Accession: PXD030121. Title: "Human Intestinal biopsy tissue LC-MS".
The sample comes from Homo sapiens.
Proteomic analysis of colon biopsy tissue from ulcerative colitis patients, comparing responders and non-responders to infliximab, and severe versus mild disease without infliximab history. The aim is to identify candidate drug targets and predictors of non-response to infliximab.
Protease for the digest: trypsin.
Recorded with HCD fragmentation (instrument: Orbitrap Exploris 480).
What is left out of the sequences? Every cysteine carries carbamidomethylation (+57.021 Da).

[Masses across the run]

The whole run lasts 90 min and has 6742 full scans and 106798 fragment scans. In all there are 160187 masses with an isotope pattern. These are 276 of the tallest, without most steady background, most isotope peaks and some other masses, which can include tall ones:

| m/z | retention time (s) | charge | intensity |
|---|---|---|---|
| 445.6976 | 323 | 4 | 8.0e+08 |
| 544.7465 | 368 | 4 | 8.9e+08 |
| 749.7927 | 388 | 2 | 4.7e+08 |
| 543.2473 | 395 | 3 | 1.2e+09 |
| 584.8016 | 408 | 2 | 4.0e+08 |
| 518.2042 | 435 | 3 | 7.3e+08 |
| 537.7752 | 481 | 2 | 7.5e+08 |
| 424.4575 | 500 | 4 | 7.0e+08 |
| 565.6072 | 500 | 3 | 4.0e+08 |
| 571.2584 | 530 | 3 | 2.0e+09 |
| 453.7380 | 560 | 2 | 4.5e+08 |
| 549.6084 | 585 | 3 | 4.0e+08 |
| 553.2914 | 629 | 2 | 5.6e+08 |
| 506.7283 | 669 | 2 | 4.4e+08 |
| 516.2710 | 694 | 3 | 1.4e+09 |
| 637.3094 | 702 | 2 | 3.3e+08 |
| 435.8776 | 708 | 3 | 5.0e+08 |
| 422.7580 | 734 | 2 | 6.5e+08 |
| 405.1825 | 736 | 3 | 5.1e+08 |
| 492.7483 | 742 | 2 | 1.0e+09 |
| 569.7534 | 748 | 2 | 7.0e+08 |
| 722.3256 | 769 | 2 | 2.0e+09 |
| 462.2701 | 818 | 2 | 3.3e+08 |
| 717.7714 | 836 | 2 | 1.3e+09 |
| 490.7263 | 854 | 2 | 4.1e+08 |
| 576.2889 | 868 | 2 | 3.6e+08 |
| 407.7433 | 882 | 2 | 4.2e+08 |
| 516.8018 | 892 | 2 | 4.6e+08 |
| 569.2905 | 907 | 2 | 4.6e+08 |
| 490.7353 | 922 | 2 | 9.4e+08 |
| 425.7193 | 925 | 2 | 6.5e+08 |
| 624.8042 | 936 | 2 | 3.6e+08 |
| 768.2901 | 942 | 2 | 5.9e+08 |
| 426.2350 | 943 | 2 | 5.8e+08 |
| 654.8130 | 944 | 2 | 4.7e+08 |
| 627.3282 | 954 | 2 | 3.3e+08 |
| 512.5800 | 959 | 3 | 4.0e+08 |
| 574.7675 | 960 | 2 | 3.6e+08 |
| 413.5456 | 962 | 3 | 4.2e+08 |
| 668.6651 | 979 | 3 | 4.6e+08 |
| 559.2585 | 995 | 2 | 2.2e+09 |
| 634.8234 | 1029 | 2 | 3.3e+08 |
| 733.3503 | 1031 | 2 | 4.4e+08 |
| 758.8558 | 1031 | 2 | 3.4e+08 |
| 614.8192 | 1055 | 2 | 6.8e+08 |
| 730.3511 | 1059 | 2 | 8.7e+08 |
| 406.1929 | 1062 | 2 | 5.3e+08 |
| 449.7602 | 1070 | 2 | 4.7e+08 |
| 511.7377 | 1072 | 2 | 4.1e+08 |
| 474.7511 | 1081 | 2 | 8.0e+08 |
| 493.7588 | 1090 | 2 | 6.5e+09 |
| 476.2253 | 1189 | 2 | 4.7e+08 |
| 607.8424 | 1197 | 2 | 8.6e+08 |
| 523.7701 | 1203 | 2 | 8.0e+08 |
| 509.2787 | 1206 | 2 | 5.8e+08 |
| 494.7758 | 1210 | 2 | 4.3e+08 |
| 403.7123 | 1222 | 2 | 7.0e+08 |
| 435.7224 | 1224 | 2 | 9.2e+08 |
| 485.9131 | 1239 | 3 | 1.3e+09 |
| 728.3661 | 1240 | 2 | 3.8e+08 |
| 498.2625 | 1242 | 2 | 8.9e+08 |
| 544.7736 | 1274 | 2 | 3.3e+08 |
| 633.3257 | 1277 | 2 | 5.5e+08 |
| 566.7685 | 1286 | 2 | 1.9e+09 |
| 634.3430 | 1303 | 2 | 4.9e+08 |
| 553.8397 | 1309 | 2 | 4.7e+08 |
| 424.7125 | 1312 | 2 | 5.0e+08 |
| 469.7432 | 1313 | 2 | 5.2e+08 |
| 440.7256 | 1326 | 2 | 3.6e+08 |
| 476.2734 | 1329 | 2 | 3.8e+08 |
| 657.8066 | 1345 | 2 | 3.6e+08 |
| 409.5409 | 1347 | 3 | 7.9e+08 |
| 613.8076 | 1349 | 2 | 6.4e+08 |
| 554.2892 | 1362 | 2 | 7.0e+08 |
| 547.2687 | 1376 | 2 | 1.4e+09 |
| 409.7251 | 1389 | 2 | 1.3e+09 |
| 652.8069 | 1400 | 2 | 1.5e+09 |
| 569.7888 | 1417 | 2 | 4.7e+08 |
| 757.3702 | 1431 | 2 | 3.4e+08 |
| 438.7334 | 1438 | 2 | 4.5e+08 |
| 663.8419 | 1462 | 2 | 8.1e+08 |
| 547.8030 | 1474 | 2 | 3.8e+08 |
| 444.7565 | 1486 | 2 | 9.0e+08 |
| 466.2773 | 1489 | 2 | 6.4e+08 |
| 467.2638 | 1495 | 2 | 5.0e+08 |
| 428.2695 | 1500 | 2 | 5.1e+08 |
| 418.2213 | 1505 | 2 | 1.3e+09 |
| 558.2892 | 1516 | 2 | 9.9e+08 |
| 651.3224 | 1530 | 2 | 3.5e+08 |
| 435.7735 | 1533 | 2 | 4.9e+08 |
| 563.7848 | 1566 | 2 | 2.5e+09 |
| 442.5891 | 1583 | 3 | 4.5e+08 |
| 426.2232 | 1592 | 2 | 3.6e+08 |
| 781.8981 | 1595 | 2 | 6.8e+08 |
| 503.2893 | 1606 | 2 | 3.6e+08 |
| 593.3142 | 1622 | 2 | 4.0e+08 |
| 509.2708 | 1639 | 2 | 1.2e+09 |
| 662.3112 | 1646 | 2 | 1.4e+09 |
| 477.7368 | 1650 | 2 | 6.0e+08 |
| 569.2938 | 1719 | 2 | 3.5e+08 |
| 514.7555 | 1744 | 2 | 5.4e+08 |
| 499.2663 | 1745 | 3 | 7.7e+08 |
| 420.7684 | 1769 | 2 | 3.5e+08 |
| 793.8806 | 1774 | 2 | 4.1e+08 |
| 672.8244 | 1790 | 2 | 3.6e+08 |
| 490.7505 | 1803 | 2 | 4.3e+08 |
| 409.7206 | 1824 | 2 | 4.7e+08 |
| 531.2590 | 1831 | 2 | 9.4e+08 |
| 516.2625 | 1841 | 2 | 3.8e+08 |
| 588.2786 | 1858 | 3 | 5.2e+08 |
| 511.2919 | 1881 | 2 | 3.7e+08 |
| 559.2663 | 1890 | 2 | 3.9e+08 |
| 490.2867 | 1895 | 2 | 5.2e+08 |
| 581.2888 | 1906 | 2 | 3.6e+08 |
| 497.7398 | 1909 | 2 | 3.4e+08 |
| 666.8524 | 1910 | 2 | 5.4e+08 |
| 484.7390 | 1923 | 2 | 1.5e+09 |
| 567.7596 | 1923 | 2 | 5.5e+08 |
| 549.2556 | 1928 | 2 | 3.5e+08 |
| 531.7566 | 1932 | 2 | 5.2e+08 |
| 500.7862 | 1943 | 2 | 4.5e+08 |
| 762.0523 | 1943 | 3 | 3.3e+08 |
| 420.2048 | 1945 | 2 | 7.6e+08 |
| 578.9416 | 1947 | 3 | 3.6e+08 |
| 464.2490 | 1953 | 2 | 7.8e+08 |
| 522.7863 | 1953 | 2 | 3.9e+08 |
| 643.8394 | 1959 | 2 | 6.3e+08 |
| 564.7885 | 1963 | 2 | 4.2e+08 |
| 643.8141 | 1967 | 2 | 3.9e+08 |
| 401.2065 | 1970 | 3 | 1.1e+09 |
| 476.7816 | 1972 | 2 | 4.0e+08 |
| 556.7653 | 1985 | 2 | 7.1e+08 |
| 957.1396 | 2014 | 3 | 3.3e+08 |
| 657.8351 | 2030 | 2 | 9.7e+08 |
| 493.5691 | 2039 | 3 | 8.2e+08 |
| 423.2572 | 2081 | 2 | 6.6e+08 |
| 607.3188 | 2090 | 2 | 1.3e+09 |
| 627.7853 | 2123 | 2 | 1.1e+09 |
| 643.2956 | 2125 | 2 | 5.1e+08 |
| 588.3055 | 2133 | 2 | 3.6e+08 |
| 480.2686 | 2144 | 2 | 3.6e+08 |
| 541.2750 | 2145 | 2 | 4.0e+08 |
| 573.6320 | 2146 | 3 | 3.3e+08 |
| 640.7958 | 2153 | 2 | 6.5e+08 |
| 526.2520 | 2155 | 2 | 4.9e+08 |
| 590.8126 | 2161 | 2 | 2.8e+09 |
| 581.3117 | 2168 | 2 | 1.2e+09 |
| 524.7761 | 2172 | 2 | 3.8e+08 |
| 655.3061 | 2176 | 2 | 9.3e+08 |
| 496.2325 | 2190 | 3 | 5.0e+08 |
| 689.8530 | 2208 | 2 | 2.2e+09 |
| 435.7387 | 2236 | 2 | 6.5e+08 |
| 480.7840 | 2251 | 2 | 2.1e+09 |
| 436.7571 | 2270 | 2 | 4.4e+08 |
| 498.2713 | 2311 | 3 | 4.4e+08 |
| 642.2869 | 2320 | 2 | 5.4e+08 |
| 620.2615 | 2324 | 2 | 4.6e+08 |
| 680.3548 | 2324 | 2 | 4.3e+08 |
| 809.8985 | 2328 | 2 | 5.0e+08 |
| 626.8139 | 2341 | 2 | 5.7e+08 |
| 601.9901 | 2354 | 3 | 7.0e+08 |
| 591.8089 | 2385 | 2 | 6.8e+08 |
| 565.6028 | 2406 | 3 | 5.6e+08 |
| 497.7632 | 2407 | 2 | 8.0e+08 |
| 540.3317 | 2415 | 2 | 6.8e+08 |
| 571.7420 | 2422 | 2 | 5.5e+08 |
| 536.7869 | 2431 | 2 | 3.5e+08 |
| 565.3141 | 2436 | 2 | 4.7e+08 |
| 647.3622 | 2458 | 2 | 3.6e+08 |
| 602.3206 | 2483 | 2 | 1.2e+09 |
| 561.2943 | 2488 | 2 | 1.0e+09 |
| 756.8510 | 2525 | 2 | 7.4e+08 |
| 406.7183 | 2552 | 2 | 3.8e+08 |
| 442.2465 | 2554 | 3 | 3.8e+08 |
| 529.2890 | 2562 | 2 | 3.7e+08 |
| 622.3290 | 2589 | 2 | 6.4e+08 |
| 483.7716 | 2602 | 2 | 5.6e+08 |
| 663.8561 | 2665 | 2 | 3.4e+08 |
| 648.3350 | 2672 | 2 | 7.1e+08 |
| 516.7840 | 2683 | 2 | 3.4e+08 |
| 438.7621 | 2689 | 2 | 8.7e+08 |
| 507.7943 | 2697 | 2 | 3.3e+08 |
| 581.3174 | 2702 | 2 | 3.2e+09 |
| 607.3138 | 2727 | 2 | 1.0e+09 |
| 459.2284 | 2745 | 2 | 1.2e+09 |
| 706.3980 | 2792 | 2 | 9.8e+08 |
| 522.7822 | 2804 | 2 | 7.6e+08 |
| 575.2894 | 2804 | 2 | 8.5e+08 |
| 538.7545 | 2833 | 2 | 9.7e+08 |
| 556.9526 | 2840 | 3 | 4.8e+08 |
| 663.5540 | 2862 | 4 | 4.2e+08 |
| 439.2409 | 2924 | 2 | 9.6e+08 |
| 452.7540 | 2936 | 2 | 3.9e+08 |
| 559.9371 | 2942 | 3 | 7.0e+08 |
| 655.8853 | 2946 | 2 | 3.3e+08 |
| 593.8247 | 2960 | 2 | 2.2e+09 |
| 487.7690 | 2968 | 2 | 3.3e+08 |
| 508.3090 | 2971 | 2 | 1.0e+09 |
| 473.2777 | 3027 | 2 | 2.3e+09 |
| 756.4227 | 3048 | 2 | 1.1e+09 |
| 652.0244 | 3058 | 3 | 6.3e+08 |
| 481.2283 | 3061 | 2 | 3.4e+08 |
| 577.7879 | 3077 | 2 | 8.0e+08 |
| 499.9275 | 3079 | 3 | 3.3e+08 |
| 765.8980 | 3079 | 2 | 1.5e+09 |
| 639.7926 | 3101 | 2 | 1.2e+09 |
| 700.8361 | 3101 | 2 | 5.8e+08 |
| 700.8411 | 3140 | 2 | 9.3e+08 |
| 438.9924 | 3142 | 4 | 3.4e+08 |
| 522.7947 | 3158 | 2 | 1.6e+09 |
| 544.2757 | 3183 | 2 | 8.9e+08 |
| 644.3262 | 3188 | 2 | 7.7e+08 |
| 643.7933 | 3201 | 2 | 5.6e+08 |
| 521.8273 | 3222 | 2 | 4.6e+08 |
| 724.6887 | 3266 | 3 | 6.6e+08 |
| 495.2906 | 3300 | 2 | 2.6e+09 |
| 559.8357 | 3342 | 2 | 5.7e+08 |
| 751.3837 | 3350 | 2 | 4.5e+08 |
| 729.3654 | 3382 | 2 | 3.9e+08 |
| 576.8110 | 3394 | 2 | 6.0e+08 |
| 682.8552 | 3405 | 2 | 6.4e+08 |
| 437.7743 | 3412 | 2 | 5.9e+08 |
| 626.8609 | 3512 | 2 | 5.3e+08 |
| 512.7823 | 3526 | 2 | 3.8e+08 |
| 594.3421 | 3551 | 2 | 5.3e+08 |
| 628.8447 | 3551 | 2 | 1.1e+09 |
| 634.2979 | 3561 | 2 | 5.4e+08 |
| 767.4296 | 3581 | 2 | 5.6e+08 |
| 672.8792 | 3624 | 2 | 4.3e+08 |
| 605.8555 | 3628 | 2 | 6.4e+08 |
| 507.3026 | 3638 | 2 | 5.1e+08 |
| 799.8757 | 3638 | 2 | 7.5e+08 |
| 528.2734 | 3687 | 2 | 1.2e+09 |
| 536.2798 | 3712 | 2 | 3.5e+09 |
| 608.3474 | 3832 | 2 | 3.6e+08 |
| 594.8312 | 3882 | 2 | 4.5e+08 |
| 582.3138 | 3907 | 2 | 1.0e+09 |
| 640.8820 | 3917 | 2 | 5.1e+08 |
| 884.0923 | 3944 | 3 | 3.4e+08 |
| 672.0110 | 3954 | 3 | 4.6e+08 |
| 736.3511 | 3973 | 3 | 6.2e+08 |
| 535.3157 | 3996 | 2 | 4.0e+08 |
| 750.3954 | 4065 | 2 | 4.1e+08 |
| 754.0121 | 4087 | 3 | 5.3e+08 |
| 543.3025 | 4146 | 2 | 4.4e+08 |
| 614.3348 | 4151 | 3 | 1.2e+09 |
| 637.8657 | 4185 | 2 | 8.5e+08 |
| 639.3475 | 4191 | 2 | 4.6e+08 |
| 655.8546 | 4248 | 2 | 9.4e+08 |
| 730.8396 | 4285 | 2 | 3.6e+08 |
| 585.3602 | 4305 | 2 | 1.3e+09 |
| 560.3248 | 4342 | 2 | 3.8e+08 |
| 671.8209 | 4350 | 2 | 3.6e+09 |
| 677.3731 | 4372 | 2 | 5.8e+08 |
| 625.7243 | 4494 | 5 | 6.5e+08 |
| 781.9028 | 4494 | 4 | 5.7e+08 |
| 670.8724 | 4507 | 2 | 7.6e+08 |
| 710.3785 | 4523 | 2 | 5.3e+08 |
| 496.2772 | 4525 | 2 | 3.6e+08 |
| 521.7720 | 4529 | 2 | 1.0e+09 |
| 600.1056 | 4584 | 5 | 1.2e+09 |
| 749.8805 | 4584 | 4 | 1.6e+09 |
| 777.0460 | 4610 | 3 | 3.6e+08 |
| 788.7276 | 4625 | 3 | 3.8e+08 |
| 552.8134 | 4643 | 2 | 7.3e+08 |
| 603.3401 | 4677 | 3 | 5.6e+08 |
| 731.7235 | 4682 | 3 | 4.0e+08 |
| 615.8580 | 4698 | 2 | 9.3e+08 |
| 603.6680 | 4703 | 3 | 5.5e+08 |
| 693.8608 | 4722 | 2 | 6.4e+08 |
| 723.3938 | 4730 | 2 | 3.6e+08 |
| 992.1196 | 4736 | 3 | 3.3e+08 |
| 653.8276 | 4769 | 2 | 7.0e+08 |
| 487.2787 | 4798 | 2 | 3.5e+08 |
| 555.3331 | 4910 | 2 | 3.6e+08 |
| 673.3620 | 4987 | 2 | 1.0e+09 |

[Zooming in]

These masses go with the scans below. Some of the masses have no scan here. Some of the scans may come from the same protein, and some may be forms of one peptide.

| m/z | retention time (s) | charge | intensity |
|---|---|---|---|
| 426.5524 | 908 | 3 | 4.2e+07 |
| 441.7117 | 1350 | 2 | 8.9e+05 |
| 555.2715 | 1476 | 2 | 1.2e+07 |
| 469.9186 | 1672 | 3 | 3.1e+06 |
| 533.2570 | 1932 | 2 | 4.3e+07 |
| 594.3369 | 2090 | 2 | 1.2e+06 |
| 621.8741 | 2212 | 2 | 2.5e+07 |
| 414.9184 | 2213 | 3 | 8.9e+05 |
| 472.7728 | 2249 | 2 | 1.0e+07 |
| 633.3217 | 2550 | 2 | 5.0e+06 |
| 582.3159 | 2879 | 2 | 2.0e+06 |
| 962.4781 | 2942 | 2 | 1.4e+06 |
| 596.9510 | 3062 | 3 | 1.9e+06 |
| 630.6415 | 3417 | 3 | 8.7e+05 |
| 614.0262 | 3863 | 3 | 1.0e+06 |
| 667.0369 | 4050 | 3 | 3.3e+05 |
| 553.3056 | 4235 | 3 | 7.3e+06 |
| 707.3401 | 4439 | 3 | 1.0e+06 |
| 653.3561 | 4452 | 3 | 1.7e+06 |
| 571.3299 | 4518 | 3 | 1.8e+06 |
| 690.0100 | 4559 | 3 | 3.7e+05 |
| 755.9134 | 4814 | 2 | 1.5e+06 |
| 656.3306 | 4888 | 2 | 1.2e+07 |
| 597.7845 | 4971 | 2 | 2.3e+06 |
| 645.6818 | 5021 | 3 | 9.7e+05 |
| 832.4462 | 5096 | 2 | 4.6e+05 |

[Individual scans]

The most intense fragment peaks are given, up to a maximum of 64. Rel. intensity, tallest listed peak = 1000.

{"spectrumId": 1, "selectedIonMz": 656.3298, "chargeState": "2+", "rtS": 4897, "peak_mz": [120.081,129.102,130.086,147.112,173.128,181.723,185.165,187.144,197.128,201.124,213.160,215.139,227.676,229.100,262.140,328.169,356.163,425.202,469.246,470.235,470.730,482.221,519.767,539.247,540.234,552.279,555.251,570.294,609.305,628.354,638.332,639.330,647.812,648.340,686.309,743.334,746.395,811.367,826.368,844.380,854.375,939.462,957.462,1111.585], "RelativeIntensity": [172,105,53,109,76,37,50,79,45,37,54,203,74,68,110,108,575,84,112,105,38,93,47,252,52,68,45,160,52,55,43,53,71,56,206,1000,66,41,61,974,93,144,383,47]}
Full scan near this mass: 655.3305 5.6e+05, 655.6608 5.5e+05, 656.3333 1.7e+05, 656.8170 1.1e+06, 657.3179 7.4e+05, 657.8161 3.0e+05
Ions assigned: no assignments
Assignment: unidentified

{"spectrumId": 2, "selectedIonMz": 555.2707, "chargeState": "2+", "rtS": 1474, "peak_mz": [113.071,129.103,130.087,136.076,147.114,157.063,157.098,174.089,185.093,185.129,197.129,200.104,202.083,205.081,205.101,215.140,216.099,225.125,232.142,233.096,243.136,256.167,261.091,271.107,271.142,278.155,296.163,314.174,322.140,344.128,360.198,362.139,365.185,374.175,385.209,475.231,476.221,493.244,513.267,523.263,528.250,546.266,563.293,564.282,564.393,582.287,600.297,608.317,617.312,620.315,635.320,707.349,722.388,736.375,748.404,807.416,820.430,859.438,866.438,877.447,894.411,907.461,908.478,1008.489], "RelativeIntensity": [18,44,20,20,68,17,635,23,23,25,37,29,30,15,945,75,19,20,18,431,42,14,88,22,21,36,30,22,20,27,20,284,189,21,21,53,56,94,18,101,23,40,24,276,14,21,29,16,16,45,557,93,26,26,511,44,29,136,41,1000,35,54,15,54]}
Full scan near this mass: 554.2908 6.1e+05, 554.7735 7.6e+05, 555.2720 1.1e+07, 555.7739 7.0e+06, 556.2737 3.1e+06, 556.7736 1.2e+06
Ions assigned:
147.114	y1 +K
278.155	y2 +M
365.185	y3 +S
493.244	y4 +Q
564.282	y5 +A
635.320	y6 +A
748.404	y7 +L
877.447	y8 +E
1008.489	y9 +M
233.096	b2 +TM
362.139	b3 +E
546.266	b5 +LA
129.103	y1-H2O
130.087	y1-NH3
475.231	y4-H2O
476.221	y4-NH3
617.312	y6-H2O
859.438	y8-H2O
344.128	b3-H2O
528.250	b5-H2O
205.101	a2
185.129	internal LA
200.104	internal AQ
215.140	internal EL-CO
216.099	internal QS
225.125	internal EL-H2O
243.136	internal EL
256.167	internal LAA
261.091	internal ME
271.142	internal AAQ
296.163	internal ELA-H2O
314.174	internal ELA
374.175	internal MEL
385.209	internal ELAA
Assignment: TMELAAQSMK (0.99)
From: Charged multivesicular body protein 4a (CHMP4A, Q9BY43)

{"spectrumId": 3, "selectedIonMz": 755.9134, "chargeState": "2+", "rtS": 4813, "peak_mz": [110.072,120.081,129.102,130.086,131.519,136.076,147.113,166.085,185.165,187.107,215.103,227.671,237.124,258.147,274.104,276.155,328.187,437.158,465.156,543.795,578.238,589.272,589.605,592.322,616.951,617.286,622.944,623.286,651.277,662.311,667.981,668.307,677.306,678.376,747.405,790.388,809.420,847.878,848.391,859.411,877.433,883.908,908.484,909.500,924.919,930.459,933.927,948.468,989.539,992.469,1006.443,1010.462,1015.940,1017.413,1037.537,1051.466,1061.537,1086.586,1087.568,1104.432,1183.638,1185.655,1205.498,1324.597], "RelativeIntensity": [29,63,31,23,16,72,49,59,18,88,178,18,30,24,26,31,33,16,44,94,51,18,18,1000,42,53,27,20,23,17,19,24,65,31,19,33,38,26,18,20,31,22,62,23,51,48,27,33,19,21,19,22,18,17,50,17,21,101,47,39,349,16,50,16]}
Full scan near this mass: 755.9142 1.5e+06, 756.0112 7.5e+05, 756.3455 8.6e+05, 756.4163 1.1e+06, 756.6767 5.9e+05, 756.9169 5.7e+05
Ions assigned:
147.113	y1 +K
276.155	y2 +E
747.405	y6
989.539	y8 +LE
1086.586	y9 +P
543.795	y9(2+)
1183.638	y10 +P
592.322	y10(2+)
215.103	b2 +DV
328.187	b3 +I
129.102	y1-H2O
130.086	y1-NH3
258.147	y2-H2O
187.107	a2
Assignment: DVIPPLEQLMVEK (0.99)
From: Rho GTPase-activating protein 15 (ARHGAP15, Q53QZ3)

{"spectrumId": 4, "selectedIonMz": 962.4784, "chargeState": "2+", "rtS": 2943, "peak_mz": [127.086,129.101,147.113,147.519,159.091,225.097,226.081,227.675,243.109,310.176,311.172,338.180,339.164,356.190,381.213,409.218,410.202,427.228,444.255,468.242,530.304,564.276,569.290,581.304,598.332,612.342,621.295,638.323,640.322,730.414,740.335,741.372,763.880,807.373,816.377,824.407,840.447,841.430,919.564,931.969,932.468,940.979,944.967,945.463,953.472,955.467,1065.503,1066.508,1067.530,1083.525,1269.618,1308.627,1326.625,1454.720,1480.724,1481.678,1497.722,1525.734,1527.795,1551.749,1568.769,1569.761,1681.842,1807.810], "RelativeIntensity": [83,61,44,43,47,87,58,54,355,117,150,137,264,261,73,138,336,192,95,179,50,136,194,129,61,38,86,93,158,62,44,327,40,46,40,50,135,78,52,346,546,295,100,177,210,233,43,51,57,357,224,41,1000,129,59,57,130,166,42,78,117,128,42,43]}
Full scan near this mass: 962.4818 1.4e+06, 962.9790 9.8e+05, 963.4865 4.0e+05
Ions assigned:
147.113	y1 +K
310.176	y2 +Y
381.213	y3 +A
468.242	y4 +S
569.290	y5 +T
640.322	y6 +A
741.372	y7 +T
840.447	y8 +V
955.467	y9 +D
1083.525	y10 +Q
1269.618	y11 +W
1326.625	y12 +G
1497.722	y13 +K(carb)
1568.769	y14 +A
1681.842	y15 +I
243.109	b2 +QN
356.190	b3 +I
427.228	b4 +A
598.332	b5 +K(carb)
841.430	b7 +GW
129.101	y1-H2O
1065.503	y10-H2O
1308.627	y12-H2O
1480.724	y13-NH3
1551.749	y14-NH3
225.097	b2-H2O
226.081	b2-NH3
338.180	b3-H2O
339.164	b3-NH3
409.218	b4-H2O
410.202	b4-NH3
581.304	b5-NH3
638.323	b6-NH3
824.407	b7-NH3
1066.508	b9-H2O
1525.734	b14-H2O
953.472	precursor-H2O(2+)
159.091	imm(W)
1569.761	y14 13C
Assignment: QNIAK(carb)GWQDVTATSAYK (0.90)
From: Tumor protein D52 (TPD52, P55327)

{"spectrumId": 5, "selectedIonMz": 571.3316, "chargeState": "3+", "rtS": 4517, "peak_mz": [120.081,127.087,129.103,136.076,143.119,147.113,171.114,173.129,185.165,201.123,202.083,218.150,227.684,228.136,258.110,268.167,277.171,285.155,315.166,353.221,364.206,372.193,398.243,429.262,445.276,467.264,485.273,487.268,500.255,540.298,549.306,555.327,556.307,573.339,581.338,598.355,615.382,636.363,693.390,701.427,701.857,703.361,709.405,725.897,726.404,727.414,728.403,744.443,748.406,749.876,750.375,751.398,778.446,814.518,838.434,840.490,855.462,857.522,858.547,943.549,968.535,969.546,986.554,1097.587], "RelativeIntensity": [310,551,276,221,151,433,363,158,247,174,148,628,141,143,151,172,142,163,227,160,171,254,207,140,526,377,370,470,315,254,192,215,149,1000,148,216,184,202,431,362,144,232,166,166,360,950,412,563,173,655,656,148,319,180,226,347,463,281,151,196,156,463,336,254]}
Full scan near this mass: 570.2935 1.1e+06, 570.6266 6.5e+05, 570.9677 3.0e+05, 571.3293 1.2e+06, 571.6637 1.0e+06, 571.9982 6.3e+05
Ions assigned:
147.113	y1 +K
218.150	y2 +A
445.276	y4 +NI
573.339	y5 +Q
744.443	y6 +K(carb)
857.522	y7 +L
429.262	y7(2+)
986.554	y8 +E
171.114	b2 +LG
398.243	b4 +IN
485.273	b5 +S
598.355	b6 +L
726.404	b7 +Q
855.462	b8 +E
968.535	b9 +L
129.103	y1-H2O
201.123	y2-NH3
556.307	y5-NH3
727.414	y6-NH3
364.206	y6-NH3(2+)
840.490	y7-NH3
969.546	y8-NH3
1097.587	y9-NH3
549.306	y9-NH3(2+)
467.264	b5-H2O
581.338	b6-NH3
838.434	b8-NH3
143.119	a2
202.083	internal NS
228.136	internal IN
258.110	internal QE
285.155	internal GIN
315.166	internal INS
Assignment: LGINSLQELK(carb)QNIAK (0.90)
From: Tumor protein D52 (TPD52, P55327)

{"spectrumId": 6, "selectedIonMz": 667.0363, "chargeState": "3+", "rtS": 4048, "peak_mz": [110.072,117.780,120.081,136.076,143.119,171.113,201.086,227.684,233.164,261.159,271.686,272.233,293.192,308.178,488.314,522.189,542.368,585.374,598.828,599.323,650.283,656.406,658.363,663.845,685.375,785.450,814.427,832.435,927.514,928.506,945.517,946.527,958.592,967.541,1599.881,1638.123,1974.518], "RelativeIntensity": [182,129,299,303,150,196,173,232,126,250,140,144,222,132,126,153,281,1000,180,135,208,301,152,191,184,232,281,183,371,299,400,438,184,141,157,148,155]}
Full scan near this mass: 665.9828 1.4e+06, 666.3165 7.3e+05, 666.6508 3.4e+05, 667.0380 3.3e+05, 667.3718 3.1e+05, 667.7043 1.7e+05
Ions assigned:
488.314	y4
585.374	y5 +P
293.192	y5(2+)
656.406	y6 +A
785.450	y7 +E
261.159	b2 +LF
658.363	b5 +IFH
832.435	b7 +SS
945.517	b8 +L
814.427	b7-H2O
927.514	b8-H2O
598.828	b11-H2O(2+)
233.164	a2
201.086	internal AE
110.072	imm(H)
120.081	imm(F)
946.527	b8 13C
Assignment: LFIFHSSLPTAEAPGK(carb)LK (0.35); or other (0.65)
From: Protein transport protein Sec24D (SEC24D, O94855), if the peptide is right

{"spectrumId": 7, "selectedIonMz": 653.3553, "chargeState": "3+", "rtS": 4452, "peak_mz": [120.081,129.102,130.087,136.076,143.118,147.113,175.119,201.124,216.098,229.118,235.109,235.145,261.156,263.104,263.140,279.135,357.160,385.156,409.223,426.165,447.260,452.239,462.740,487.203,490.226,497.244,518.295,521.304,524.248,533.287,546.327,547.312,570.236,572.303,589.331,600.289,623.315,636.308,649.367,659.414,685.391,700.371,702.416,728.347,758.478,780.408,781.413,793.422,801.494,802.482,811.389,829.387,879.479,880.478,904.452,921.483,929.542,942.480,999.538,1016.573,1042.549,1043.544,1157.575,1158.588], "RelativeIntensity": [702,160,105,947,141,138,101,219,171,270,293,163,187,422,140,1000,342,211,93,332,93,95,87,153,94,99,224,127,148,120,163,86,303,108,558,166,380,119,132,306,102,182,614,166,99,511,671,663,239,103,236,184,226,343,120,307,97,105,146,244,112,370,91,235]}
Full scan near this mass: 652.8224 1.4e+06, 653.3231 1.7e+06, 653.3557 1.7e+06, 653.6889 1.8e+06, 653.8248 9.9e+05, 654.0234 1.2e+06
Ions assigned:
147.113	y1 +K
447.260	y3 +K(carb)E
518.295	y4 +A
589.331	y5 +A
702.416	y6 +L
929.542	y8 +QV
1016.573	y9 +S
229.118	b2 +VE
487.203	b4 +EE
600.289	b5 +I
728.347	b6 +Q
829.387	b7 +T
942.480	b8 +L
1157.575	b10 +SQ
129.102	y1-H2O
130.087	y1-NH3
572.303	y5-NH3
685.391	y6-NH3
921.483	y16-NH3(2+)
811.389	b7-H2O
201.124	a2
Assignment: VEEEIQTLSQVLAAK(carb)EK (0.90)
From: Tumor protein D52 (TPD52, P55327)

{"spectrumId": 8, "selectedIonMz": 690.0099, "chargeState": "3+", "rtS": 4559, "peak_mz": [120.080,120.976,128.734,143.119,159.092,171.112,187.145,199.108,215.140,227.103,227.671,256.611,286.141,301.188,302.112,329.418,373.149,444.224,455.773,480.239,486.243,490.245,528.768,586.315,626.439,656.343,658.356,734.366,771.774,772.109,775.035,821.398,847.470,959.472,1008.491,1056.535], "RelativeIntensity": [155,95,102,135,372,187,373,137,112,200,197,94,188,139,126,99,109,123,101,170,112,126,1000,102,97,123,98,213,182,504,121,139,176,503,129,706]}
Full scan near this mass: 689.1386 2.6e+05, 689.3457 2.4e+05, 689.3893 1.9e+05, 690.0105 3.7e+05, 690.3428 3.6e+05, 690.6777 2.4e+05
Ions assigned:
490.245	y3 +WER
734.366	y5 +ML
959.472	y7 +PQ
480.239	y7(2+)
1056.535	y8 +P
528.768	y8(2+)
171.112	b2 +VA
286.141	b3 +D
656.343	b6 +WLA
143.119	a2
302.112	internal DW
373.149	internal ADW
159.092	imm(W)
Assignment: VADWLAQNNPPQMLWER (0.90)
From: Centrosomal protein of 170 kDa (CEP170, Q5SW79)

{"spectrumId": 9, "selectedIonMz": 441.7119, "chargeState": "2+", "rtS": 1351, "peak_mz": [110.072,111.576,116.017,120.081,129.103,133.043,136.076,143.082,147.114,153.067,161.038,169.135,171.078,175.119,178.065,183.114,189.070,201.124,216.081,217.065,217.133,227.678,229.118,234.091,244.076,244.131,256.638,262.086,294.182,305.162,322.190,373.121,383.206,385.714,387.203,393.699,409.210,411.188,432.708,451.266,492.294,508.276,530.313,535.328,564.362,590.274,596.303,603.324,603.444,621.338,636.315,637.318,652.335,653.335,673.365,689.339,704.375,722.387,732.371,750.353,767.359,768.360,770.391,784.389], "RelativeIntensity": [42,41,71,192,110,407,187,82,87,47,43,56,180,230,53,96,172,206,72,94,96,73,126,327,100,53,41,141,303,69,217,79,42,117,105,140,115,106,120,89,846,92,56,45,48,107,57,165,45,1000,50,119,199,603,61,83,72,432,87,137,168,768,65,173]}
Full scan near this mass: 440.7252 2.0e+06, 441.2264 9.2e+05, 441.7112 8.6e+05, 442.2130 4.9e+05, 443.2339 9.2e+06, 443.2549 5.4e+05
Ions assigned:
175.119	y1 +R
322.190	y2 +F
492.294	y4 +GL
621.338	y5 +E
722.387	y6 +T
262.086	b2 +CT
305.162	y2-NH3
603.324	y5-H2O
704.375	y6-H2O
244.076	b2-H2O
373.121	b3-H2O
133.043	a1
234.091	a2
432.708	precursor-H2O(2+)
120.081	imm(F)
Assignment: CTEGLFR (0.99)
From: Methyltransferase-like 26 (METTL26, Q96S19)
Likely interfering peptide: LDGSVDFK [z=2] - y1 147.114, b2 229.118, y2 294.182, y3 409.210, y4 508.276, y6 652.335, y7 767.359

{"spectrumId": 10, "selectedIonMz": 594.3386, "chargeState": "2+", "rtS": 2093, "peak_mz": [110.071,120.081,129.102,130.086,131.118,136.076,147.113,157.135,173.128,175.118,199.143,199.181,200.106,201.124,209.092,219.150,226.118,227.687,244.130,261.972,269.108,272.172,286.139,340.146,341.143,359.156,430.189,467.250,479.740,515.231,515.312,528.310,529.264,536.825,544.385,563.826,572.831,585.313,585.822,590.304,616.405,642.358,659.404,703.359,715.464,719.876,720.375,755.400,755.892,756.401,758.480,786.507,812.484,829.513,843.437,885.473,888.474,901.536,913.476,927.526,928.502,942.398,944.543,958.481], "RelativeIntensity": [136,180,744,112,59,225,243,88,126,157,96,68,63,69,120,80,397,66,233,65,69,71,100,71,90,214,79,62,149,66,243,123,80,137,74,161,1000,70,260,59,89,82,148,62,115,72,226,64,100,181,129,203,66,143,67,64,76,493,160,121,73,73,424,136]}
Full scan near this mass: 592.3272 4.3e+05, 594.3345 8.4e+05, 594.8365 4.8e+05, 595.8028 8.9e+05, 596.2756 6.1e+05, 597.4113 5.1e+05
Ions assigned:
147.113	y1 +K
544.385	y4 +K(carb)LL
659.404	y5 +D
758.480	y6 +V
829.513	y7 +A
944.543	y8 +D
536.825	y9(2+) +K
244.130	b2 +DK
359.156	b3 +D
430.189	b4 +A
529.264	b5 +V
129.102	y1-H2O
130.086	y1-NH3
812.484	y7-NH3
927.526	y8-NH3
528.310	y9-NH3(2+)
226.118	b2-H2O
341.143	b3-H2O
585.822	precursor-NH3(2+)
286.139	internal DAV
Assignment: DKDAVDK(carb)LLK (0.60); or other (0.40)
From: Protein S100-P (S100P, P25815), if the peptide is right

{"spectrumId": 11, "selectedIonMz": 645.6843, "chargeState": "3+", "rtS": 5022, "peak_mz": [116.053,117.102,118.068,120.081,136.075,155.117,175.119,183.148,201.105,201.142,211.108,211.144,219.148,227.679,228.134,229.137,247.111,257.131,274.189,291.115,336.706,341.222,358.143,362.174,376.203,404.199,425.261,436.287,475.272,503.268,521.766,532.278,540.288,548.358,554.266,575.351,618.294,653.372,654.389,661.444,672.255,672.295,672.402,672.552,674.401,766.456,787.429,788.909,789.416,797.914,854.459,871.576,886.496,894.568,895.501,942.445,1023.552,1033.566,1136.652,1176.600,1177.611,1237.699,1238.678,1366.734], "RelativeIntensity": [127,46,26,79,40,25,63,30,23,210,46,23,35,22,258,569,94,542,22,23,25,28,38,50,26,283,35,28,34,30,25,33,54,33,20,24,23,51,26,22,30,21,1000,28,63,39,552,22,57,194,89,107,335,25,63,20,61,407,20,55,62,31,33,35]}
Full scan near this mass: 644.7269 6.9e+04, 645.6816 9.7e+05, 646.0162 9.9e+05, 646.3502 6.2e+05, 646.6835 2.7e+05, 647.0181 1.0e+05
Ions assigned:
175.119	y1 +R
425.261	y3 +LH
540.288	y4 +D
653.372	y5 +L
766.456	y6 +L
895.501	y7 +E
1023.552	y8 +Q
1136.652	y9 +L
1237.699	y10 +T
1366.734	y11 +E
797.914	y13(2+) +PM
532.278	y13(3+)
854.459	y14(2+) +L
228.134	b2 +VQ
341.222	b3 +L
788.909	y13-H2O(2+)
211.108	b2-NH3
Assignment: VQLPMETLQELLDLHR (0.99)
From: Guanylate-binding protein 5 (GBP5, Q96PP8)

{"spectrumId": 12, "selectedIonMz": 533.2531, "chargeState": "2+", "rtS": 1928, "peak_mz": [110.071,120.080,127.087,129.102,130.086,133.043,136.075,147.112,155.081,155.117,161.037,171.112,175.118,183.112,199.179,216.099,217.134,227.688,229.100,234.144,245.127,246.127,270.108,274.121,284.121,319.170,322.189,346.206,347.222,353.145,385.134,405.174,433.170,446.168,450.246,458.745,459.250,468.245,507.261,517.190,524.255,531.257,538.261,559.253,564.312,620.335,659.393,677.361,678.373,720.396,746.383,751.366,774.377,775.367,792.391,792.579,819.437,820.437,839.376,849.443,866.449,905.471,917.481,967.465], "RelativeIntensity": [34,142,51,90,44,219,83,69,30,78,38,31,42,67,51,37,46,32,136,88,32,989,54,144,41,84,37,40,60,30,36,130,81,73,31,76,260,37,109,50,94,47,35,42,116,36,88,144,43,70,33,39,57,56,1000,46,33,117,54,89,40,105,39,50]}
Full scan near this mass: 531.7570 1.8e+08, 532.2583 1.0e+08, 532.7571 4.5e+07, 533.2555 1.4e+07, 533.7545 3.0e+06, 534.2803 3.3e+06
Ions assigned:
147.112	y1 +K
234.144	y2 +S
507.261	y4 +CL
620.335	y5 +L
677.361	y6 +G
792.391	y7 +N(deam)
905.471	y8 +L
274.121	b2 +CL
446.168	b4 +N(deam)G
559.253	b5 +L
129.102	y1-H2O
130.086	y1-NH3
245.127	y4-H2O(2+)
774.377	y7-H2O
775.367	y7-NH3
133.043	a1
246.127	a2
531.257	a5
524.255	precursor-H2O(2+)
171.112	internal GL
Assignment: CLN(deam)GLCLSK (0.99)
From: Suppressor of tumorigenicity 14 protein (ST14, Q9Y5Y6)

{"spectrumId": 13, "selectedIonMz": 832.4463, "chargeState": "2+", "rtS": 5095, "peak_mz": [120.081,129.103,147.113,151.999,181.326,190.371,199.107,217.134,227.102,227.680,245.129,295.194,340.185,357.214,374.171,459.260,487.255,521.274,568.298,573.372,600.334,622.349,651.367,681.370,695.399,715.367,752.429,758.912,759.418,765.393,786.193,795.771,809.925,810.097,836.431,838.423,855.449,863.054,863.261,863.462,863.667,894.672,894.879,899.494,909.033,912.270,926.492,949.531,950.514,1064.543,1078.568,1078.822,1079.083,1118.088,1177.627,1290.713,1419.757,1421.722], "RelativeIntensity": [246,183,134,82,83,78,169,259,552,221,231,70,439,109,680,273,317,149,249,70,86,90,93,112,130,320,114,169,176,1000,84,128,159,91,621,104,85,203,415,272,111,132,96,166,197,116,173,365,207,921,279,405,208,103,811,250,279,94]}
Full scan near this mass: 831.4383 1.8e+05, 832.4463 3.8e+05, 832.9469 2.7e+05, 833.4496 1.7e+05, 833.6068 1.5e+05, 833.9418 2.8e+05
Ions assigned:
147.113	y1 +K
521.274	y4 +CTL
765.393	y6 +PF
836.431	y7 +A
1064.543	y9 +DL
1177.627	y10 +L
1290.713	y11 +I
1419.757	y12 +E
758.912	y13(2+) +P
245.129	b2 +FP
374.171	b3 +E
487.255	b4 +I
600.334	b5 +L
715.367	b6 +D
899.494	b8 +LA
129.103	y1-H2O
217.134	a2
459.260	a4
199.107	internal PE-CO
227.102	internal PE
340.185	internal PEI
568.298	internal PEILD
120.081	imm(F)
759.418	y13(2+) 13C
Assignment: FPEILDLAPFCTLK (0.99)
From: Ubiquitin carboxyl-terminal hydrolase 16 (USP16, Q9Y5T5)

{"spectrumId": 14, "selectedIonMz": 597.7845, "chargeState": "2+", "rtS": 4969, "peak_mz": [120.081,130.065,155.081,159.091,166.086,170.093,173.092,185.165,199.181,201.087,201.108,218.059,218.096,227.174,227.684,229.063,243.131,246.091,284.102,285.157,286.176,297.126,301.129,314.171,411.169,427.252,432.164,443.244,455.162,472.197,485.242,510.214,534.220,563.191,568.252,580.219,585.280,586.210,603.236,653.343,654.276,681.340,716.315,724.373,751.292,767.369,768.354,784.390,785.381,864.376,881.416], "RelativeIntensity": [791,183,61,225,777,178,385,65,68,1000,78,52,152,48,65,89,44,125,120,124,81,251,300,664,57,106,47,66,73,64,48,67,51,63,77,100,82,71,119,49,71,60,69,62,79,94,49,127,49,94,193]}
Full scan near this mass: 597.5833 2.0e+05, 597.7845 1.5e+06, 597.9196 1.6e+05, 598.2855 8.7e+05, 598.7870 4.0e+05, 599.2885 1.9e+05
Ions assigned:
166.086	y1 +F
297.126	y2 +M
411.169	y3 +N
201.087	b2 +AE
314.171	b3 +I
427.252	b4 +L
784.390	b7 +GNW
580.219	y4-NH3
751.292	y6-NH3
864.376	y7-NH3
767.369	b7-NH3
881.416	b8-NH3
173.092	a2
286.176	a3
199.181	internal IL-CO
218.096	internal NM-CO
227.174	internal IL
243.131	internal EI
246.091	internal NM
285.157	internal LGN
301.129	internal NW
120.081	imm(F)
159.091	imm(W)
Assignment: AEILGNWNMF (0.99)
From: Reticulocalbin-3 (RCN3, Q96D15)

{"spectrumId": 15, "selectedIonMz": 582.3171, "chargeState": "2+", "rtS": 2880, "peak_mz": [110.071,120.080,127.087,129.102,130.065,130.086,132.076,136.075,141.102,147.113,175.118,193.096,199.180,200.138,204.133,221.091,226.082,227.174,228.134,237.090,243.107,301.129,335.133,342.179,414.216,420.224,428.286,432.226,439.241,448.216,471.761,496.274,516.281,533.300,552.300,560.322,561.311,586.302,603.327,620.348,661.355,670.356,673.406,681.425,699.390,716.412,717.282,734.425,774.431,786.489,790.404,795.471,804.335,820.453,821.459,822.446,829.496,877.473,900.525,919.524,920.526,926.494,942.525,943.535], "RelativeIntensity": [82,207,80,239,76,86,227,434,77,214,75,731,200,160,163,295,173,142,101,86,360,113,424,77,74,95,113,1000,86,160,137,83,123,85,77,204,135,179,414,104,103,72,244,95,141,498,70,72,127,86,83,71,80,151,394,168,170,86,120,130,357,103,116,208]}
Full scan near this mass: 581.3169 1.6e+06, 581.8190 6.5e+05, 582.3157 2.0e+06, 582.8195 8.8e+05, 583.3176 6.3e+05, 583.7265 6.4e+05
Ions assigned:
147.113	y1 +K
204.133	y2 +G
432.226	y4 +PM
603.327	y5 +K(carb)
716.412	y6 +L
829.496	y7 +L
943.535	y8 +N
221.091	b2 +GY
335.133	b3 +N
448.216	b4 +L
129.102	y1-H2O
130.086	y1-NH3
414.216	y4-H2O
586.302	y5-NH3
699.390	y6-NH3
193.096	a2
420.224	a4
199.180	internal LL-CO
200.138	internal NL-CO
227.174	internal LL
228.134	internal NL
136.075	imm(Y)
Assignment: GYNLLK(carb)PMGK (0.90)
From: Synaptic vesicle membrane protein VAT-1 homolog (VAT1, Q99536)

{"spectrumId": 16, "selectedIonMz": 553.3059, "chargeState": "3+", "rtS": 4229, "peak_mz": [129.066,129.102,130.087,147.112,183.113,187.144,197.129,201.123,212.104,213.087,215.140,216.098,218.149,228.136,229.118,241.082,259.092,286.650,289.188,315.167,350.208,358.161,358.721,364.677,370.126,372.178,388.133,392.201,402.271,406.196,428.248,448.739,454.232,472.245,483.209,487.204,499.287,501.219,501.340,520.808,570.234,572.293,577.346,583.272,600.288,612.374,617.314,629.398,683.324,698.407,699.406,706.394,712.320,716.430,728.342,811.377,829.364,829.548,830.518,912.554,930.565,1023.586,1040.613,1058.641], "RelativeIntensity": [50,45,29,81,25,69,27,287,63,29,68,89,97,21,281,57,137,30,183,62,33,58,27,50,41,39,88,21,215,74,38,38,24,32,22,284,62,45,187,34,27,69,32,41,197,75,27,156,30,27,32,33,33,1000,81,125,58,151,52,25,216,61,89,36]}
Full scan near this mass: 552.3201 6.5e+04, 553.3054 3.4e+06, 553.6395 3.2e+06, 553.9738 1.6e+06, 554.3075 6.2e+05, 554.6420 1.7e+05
Relative to scan 7, the neutral mass is about 300.15 Da lighter. The peaks in common include scan 7's b2, b4, b5, b6 and y1. Moved by the same mass: scan 7's y4 to 218.149 (y2 here), y5 to 289.188 (y3 here), y6 to 402.271 (y4 here), y8 to 629.398 (y6 here), y9 to 716.430 (y7 here).
Ions assigned:
147.112	y1 +K
218.149	y2 +A
289.188	y3 +A
402.271	y4 +L
501.340	y5 +V
629.398	y6 +Q
716.430	y7 +S
358.721	y7(2+)
930.565	y9 +TL
229.118	b2 +VE
358.161	b3 +E
487.204	b4 +E
600.288	b5 +I
728.342	b6 +Q
129.102	y1-H2O
130.087	y1-NH3
612.374	y6-NH3
699.406	y7-NH3
350.208	y7-NH3(2+)
912.554	y9-H2O
1040.613	y10-H2O
520.808	y10-H2O(2+)
577.346	y11-H2O(2+)
706.394	y13-H2O(2+)
811.377	b7-H2O
201.123	a2
572.293	a5
187.144	internal TL-CO
197.129	internal TL-H2O
215.140	internal TL
216.098	internal SQ
228.136	internal QV
241.082	internal EE-H2O
259.092	internal EE
315.167	internal SQV
370.126	internal EEE-H2O
372.178	internal EEI
388.133	internal EEE
428.248	internal LSQV
501.219	internal EEEI
Assignment: VEEEIQTLSQVLAAK (0.99)
From: Tumor protein D52 (TPD52, P55327)

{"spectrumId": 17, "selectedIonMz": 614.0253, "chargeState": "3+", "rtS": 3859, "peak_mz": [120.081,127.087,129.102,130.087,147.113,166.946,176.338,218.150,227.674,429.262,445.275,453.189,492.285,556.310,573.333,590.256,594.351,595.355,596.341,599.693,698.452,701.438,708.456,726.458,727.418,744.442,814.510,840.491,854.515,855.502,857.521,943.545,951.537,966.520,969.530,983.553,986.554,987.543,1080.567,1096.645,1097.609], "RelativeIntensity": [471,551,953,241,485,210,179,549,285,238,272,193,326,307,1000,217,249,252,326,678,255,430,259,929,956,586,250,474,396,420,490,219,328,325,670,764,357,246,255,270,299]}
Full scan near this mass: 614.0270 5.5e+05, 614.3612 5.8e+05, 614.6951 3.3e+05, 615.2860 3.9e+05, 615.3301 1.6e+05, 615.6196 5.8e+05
Compared with scan 5, this peptide measures about 128.08 Da heavier. Recurring here: that scan's y1, y2, y4, y5, y6, y7, y7(2+) and y8. Shifted by that mass: scan 5's b8 to 983.553 (b9 here).
Ions assigned:
147.113	y1 +K
218.150	y2 +A
445.275	y4 +NI
573.333	y5 +Q
744.442	y6 +K(carb)
857.521	y7 +L
429.262	y7(2+)
986.554	y8 +E
726.458	b7
854.515	b8 +Q
983.553	b9 +E
492.285	b9(2+)
1096.645	b10 +L
129.102	y1-H2O
130.087	y1-NH3
556.310	y5-NH3
727.418	y6-NH3
840.491	y7-NH3
969.530	y8-NH3
1097.609	y9-NH3
595.355	b6-H2O
596.341	b6-NH3
966.520	b9-NH3
698.452	a7
Assignment: KLGINSLQELK(carb)QNIAK (0.90)
From: Tumor protein D52 (TPD52, P55327)

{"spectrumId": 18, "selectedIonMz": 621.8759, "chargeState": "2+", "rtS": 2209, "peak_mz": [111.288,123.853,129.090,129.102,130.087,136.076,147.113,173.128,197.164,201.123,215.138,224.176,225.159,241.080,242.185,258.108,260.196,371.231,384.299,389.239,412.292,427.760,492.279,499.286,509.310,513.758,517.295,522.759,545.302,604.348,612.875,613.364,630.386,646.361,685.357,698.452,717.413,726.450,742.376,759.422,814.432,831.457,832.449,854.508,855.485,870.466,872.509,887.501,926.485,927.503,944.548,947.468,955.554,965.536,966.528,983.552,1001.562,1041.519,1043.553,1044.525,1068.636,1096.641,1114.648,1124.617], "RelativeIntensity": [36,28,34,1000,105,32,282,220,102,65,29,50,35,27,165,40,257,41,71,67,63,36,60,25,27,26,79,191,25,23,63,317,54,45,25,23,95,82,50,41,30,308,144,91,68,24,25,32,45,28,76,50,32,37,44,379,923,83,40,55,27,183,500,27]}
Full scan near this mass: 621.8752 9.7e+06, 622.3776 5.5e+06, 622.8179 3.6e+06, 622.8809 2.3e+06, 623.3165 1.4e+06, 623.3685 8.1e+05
Relative to scan 17, this peptide measures about 597.32 Da lighter. Shared peaks include scan 17's b7, b8, b9, b9(2+), b10 and y1. Shifted by that mass: that scan's y7 to 260.196 (y2 here), y8 to 389.239 (y3 here).
Ions assigned:
147.113	y1 +K
260.196	y2 +L
389.239	y3 +E
517.295	y4 +Q
630.386	y5 +L
717.413	y6 +S
831.457	y7 +N
944.548	y8 +I
1001.562	y9 +G
1114.648	y10 +L
242.185	b2 +KL
412.292	b4 +GI
613.364	b6 +NS
726.450	b7 +L
854.508	b8 +Q
427.760	b8(2+)
983.552	b9 +E
492.279	b9(2+)
1096.641	b10 +L
129.102	y1-H2O
130.087	y1-NH3
371.231	y3-H2O
499.286	y4-H2O
814.432	y7-NH3
224.176	b2-H2O
225.159	b2-NH3
509.310	b5-NH3
965.536	b9-H2O
966.528	b9-NH3
384.299	a4
698.452	a7
955.554	a9
1068.636	a10
173.128	internal SL-CO
201.123	internal SL
258.108	internal QE
Assignment: KLGINSLQELK (0.99)
From: Tumor protein D52 (TPD52, P55327)

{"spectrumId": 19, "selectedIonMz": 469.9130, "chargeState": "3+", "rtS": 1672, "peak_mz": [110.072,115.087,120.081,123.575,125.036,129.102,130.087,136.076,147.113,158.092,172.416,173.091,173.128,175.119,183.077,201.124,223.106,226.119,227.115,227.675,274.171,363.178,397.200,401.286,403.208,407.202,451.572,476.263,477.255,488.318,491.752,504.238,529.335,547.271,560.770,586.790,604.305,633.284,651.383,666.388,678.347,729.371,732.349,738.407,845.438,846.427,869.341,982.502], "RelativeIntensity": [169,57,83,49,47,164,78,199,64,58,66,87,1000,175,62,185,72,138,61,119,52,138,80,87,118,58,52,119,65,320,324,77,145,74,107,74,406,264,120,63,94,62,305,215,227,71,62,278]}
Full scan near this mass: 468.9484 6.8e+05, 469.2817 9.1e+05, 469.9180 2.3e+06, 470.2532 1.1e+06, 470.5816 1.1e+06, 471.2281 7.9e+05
Ions assigned:
175.119	y1 +R
504.238	y4 +EAE
633.284	y5 +E
732.349	y6 +V
845.438	y7 +L
982.502	y8 +H
491.752	y8(2+)
604.305	y10(2+) +PQ
403.208	y10(3+)
201.124	b2 +SI
158.092	y1-NH3
547.271	y9-NH3(2+)
173.128	a2
226.119	internal PQ
363.178	internal PQH
476.263	internal IPQH
110.072	imm(H)
Assignment: SIPQHLVEEAER (0.99)
From: Suppressor of tumorigenicity 14 protein (ST14, Q9Y5Y6)

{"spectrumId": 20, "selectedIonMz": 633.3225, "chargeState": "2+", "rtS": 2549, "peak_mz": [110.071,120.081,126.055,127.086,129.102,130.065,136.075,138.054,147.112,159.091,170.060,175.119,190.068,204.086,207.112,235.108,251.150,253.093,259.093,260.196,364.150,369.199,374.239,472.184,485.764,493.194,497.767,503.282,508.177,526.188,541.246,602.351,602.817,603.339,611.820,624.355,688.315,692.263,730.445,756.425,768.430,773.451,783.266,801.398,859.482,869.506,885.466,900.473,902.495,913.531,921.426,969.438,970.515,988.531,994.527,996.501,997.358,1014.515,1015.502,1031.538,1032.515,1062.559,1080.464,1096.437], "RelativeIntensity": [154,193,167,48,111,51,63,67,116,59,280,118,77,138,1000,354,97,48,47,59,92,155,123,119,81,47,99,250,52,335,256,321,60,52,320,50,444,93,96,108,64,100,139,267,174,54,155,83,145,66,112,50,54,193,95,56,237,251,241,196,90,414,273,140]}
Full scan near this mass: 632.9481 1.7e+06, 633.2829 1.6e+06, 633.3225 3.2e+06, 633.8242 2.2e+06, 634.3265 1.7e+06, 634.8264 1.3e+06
Ions assigned:
147.112	y1 +K
260.196	y2 +L
374.239	y3 +N
503.282	y4 +E
602.351	y5 +V
773.451	y6 +K(carb)
902.495	y7 +E
1031.538	y8 +E
235.108	b2 +SF
364.150	b3 +E
493.194	b4 +E
129.102	y1-H2O
756.425	y6-NH3
885.466	y7-NH3
1014.515	y8-NH3
207.112	a2
120.081	imm(F)
Assignment: SFEEK(carb)VENLK (0.90)
From: Tumor protein D52 (TPD52, P55327)

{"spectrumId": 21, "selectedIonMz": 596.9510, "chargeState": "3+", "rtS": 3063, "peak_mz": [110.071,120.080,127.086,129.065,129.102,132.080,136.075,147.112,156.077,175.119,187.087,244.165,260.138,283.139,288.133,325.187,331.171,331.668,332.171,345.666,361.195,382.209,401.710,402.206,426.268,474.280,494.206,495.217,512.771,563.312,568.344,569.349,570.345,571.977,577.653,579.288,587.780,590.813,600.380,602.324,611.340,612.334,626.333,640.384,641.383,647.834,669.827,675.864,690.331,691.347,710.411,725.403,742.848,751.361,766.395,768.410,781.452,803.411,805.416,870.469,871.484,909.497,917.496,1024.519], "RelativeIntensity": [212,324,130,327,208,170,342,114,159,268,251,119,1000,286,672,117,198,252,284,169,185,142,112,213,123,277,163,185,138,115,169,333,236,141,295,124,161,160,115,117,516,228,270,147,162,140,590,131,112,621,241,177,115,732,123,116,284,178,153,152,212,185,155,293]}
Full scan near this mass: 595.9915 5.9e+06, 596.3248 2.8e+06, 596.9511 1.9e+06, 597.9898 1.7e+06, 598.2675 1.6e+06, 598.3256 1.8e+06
Ions assigned:
175.119	y1 +R
361.195	y2 +W
474.280	y3 +L
611.340	y4 +H
710.411	y5 +V
781.452	y6 +A
909.497	y7 +Q
1024.519	y8 +D
512.771	y8(2+)
669.827	y11(2+) +GEQ
751.361	y12(2+) +Y
288.133	b2 +TW
742.848	y12-NH3(2+)
260.138	a2
110.071	imm(H)
136.075	imm(Y)
Assignment: TWYGEQDQAVHLWR (0.99)
From: Protein NipSnap homolog 1 (NIPSNAP1, Q9BPW8) (or a close relative)

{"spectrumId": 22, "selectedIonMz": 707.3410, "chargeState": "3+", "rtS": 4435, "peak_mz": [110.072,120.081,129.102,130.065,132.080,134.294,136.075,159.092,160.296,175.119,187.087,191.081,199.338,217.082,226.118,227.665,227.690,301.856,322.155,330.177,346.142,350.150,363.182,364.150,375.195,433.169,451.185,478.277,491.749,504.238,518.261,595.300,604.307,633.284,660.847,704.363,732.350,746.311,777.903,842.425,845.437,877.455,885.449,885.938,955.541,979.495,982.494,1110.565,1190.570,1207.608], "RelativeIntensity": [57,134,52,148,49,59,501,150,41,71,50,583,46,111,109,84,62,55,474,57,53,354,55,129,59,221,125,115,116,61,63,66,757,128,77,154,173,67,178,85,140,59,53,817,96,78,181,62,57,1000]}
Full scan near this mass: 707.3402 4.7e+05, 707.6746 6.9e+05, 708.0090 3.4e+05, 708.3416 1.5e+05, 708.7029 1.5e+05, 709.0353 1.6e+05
Relative to scan 19, this peptide measures about 712.28 Da heavier. Shared peaks include that scan's y1, y4, y5, y6, y7, y8, y8(2+) and y10(2+).
Ions assigned:
175.119	y1 +R
375.195	y3 +AE
504.238	y4 +E
633.284	y5 +E
732.350	y6 +V
845.437	y7 +L
982.494	y8 +H
491.749	y8(2+)
1110.565	y9 +Q
1207.608	y10 +P
604.307	y10(2+)
660.847	y11(2+) +I
704.363	y12(2+) +S
777.903	y13(2+) +F
842.425	y14(2+) +E
885.938	y15(2+) +S
350.150	b2 +YW
1190.570	y10-NH3
595.300	y10-H2O(2+)
322.155	a2
217.082	internal SE
226.118	internal PQ
346.142	internal SEF-H2O
364.150	internal SEF
451.185	internal SEFS
478.277	internal QHLV
110.072	imm(H)
120.081	imm(F)
136.075	imm(Y)
159.092	imm(W)
Assignment: YWSEFSIPQHLVEEAER (0.99)
From: Suppressor of tumorigenicity 14 protein (ST14, Q9Y5Y6)

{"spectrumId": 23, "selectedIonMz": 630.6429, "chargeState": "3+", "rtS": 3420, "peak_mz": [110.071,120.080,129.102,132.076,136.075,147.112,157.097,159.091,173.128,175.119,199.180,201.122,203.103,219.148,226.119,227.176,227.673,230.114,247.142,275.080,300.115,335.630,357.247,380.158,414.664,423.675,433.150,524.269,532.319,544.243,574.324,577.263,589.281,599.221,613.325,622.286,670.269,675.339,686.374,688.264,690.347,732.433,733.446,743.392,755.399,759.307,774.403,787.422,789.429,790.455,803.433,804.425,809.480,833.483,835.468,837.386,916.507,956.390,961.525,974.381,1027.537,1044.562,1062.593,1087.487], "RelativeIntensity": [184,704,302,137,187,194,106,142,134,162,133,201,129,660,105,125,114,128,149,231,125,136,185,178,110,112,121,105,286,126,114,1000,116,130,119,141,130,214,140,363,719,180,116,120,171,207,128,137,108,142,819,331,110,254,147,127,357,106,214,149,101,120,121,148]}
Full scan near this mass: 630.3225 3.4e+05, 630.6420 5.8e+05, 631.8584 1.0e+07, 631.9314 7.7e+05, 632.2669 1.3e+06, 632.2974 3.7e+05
Ions assigned:
147.112	y1 +K
577.263	y5
690.347	y6 +L
803.433	y7 +I
916.507	y8 +L
1044.562	y9 +Q
275.080	b2 +NC
433.150	b4 +AS
688.264	b7 +PSA
759.307	b8 +A
974.381	b10 +SQ
1087.487	b11 +L
129.102	y1-H2O
1027.537	y9-NH3
599.221	b6-H2O
670.269	b7-H2O
956.390	b10-H2O
230.114	internal SAA
300.115	internal PDS
Assignment: NCASPSAASQLILPDSMK (0.99)
From: Protein transport protein Sec24D (SEC24D, O94855)

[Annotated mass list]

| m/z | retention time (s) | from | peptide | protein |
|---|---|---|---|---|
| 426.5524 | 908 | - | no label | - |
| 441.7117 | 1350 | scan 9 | CTEGLFR | METTL26 |
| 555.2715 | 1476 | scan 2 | TMELAAQSMK | CHMP4A |
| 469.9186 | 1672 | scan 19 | SIPQHLVEEAER | ST14 |
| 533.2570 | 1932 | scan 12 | CLN(deam)GLCLSK | ST14 |
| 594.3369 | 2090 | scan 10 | DKDAVDK(carb)LLK (uncertain) | S100P, if the peptide is right |
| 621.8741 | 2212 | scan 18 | KLGINSLQELK | TPD52 |
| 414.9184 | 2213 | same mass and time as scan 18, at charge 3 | KLGINSLQELK | TPD52 |
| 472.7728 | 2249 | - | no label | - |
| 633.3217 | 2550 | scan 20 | SFEEK(carb)VENLK | TPD52 |
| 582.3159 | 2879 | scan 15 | GYNLLK(carb)PMGK | VAT1 |
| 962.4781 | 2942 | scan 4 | QNIAK(carb)GWQDVTATSAYK | TPD52 |
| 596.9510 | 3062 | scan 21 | TWYGEQDQAVHLWR | NIPSNAP1 (or a close relative) |
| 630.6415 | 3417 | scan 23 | NCASPSAASQLILPDSMK | SEC24D |
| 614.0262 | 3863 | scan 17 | KLGINSLQELK(carb)QNIAK | TPD52 |
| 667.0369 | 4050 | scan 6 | LFIFHSSLPTAEAPGK(carb)LK (only a guess) | SEC24D, if the peptide is right |
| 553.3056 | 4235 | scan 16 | VEEEIQTLSQVLAAK | TPD52 |
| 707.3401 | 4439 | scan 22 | YWSEFSIPQHLVEEAER | ST14 |
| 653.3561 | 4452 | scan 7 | VEEEIQTLSQVLAAK(carb)EK | TPD52 |
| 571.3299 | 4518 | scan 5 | LGINSLQELK(carb)QNIAK | TPD52 |
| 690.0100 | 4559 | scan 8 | VADWLAQNNPPQMLWER | CEP170 |
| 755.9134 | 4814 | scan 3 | DVIPPLEQLMVEK | ARHGAP15 |
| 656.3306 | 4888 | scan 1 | no label | - |
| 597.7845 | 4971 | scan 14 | AEILGNWNMF | RCN3 |
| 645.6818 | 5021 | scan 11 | VQLPMETLQELLDLHR | GBP5 |
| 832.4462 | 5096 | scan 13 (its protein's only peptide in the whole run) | FPEILDLAPFCTLK | USP16 (rests on one peptide) |

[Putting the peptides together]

- Scans 4, 5, 7, 16, 17, 18 and 20: 7 peptides of Tumor protein D52 (TPD52, P55327). These scans cover residues 86-102, 110-137 and 176-185 of its 224 residues.
- Scans 12, 19 and 22: 3 peptides of Suppressor of tumorigenicity 14 protein (ST14, Q9Y5Y6). These scans cover residues 155-171 and 574-582 of its 855 residues.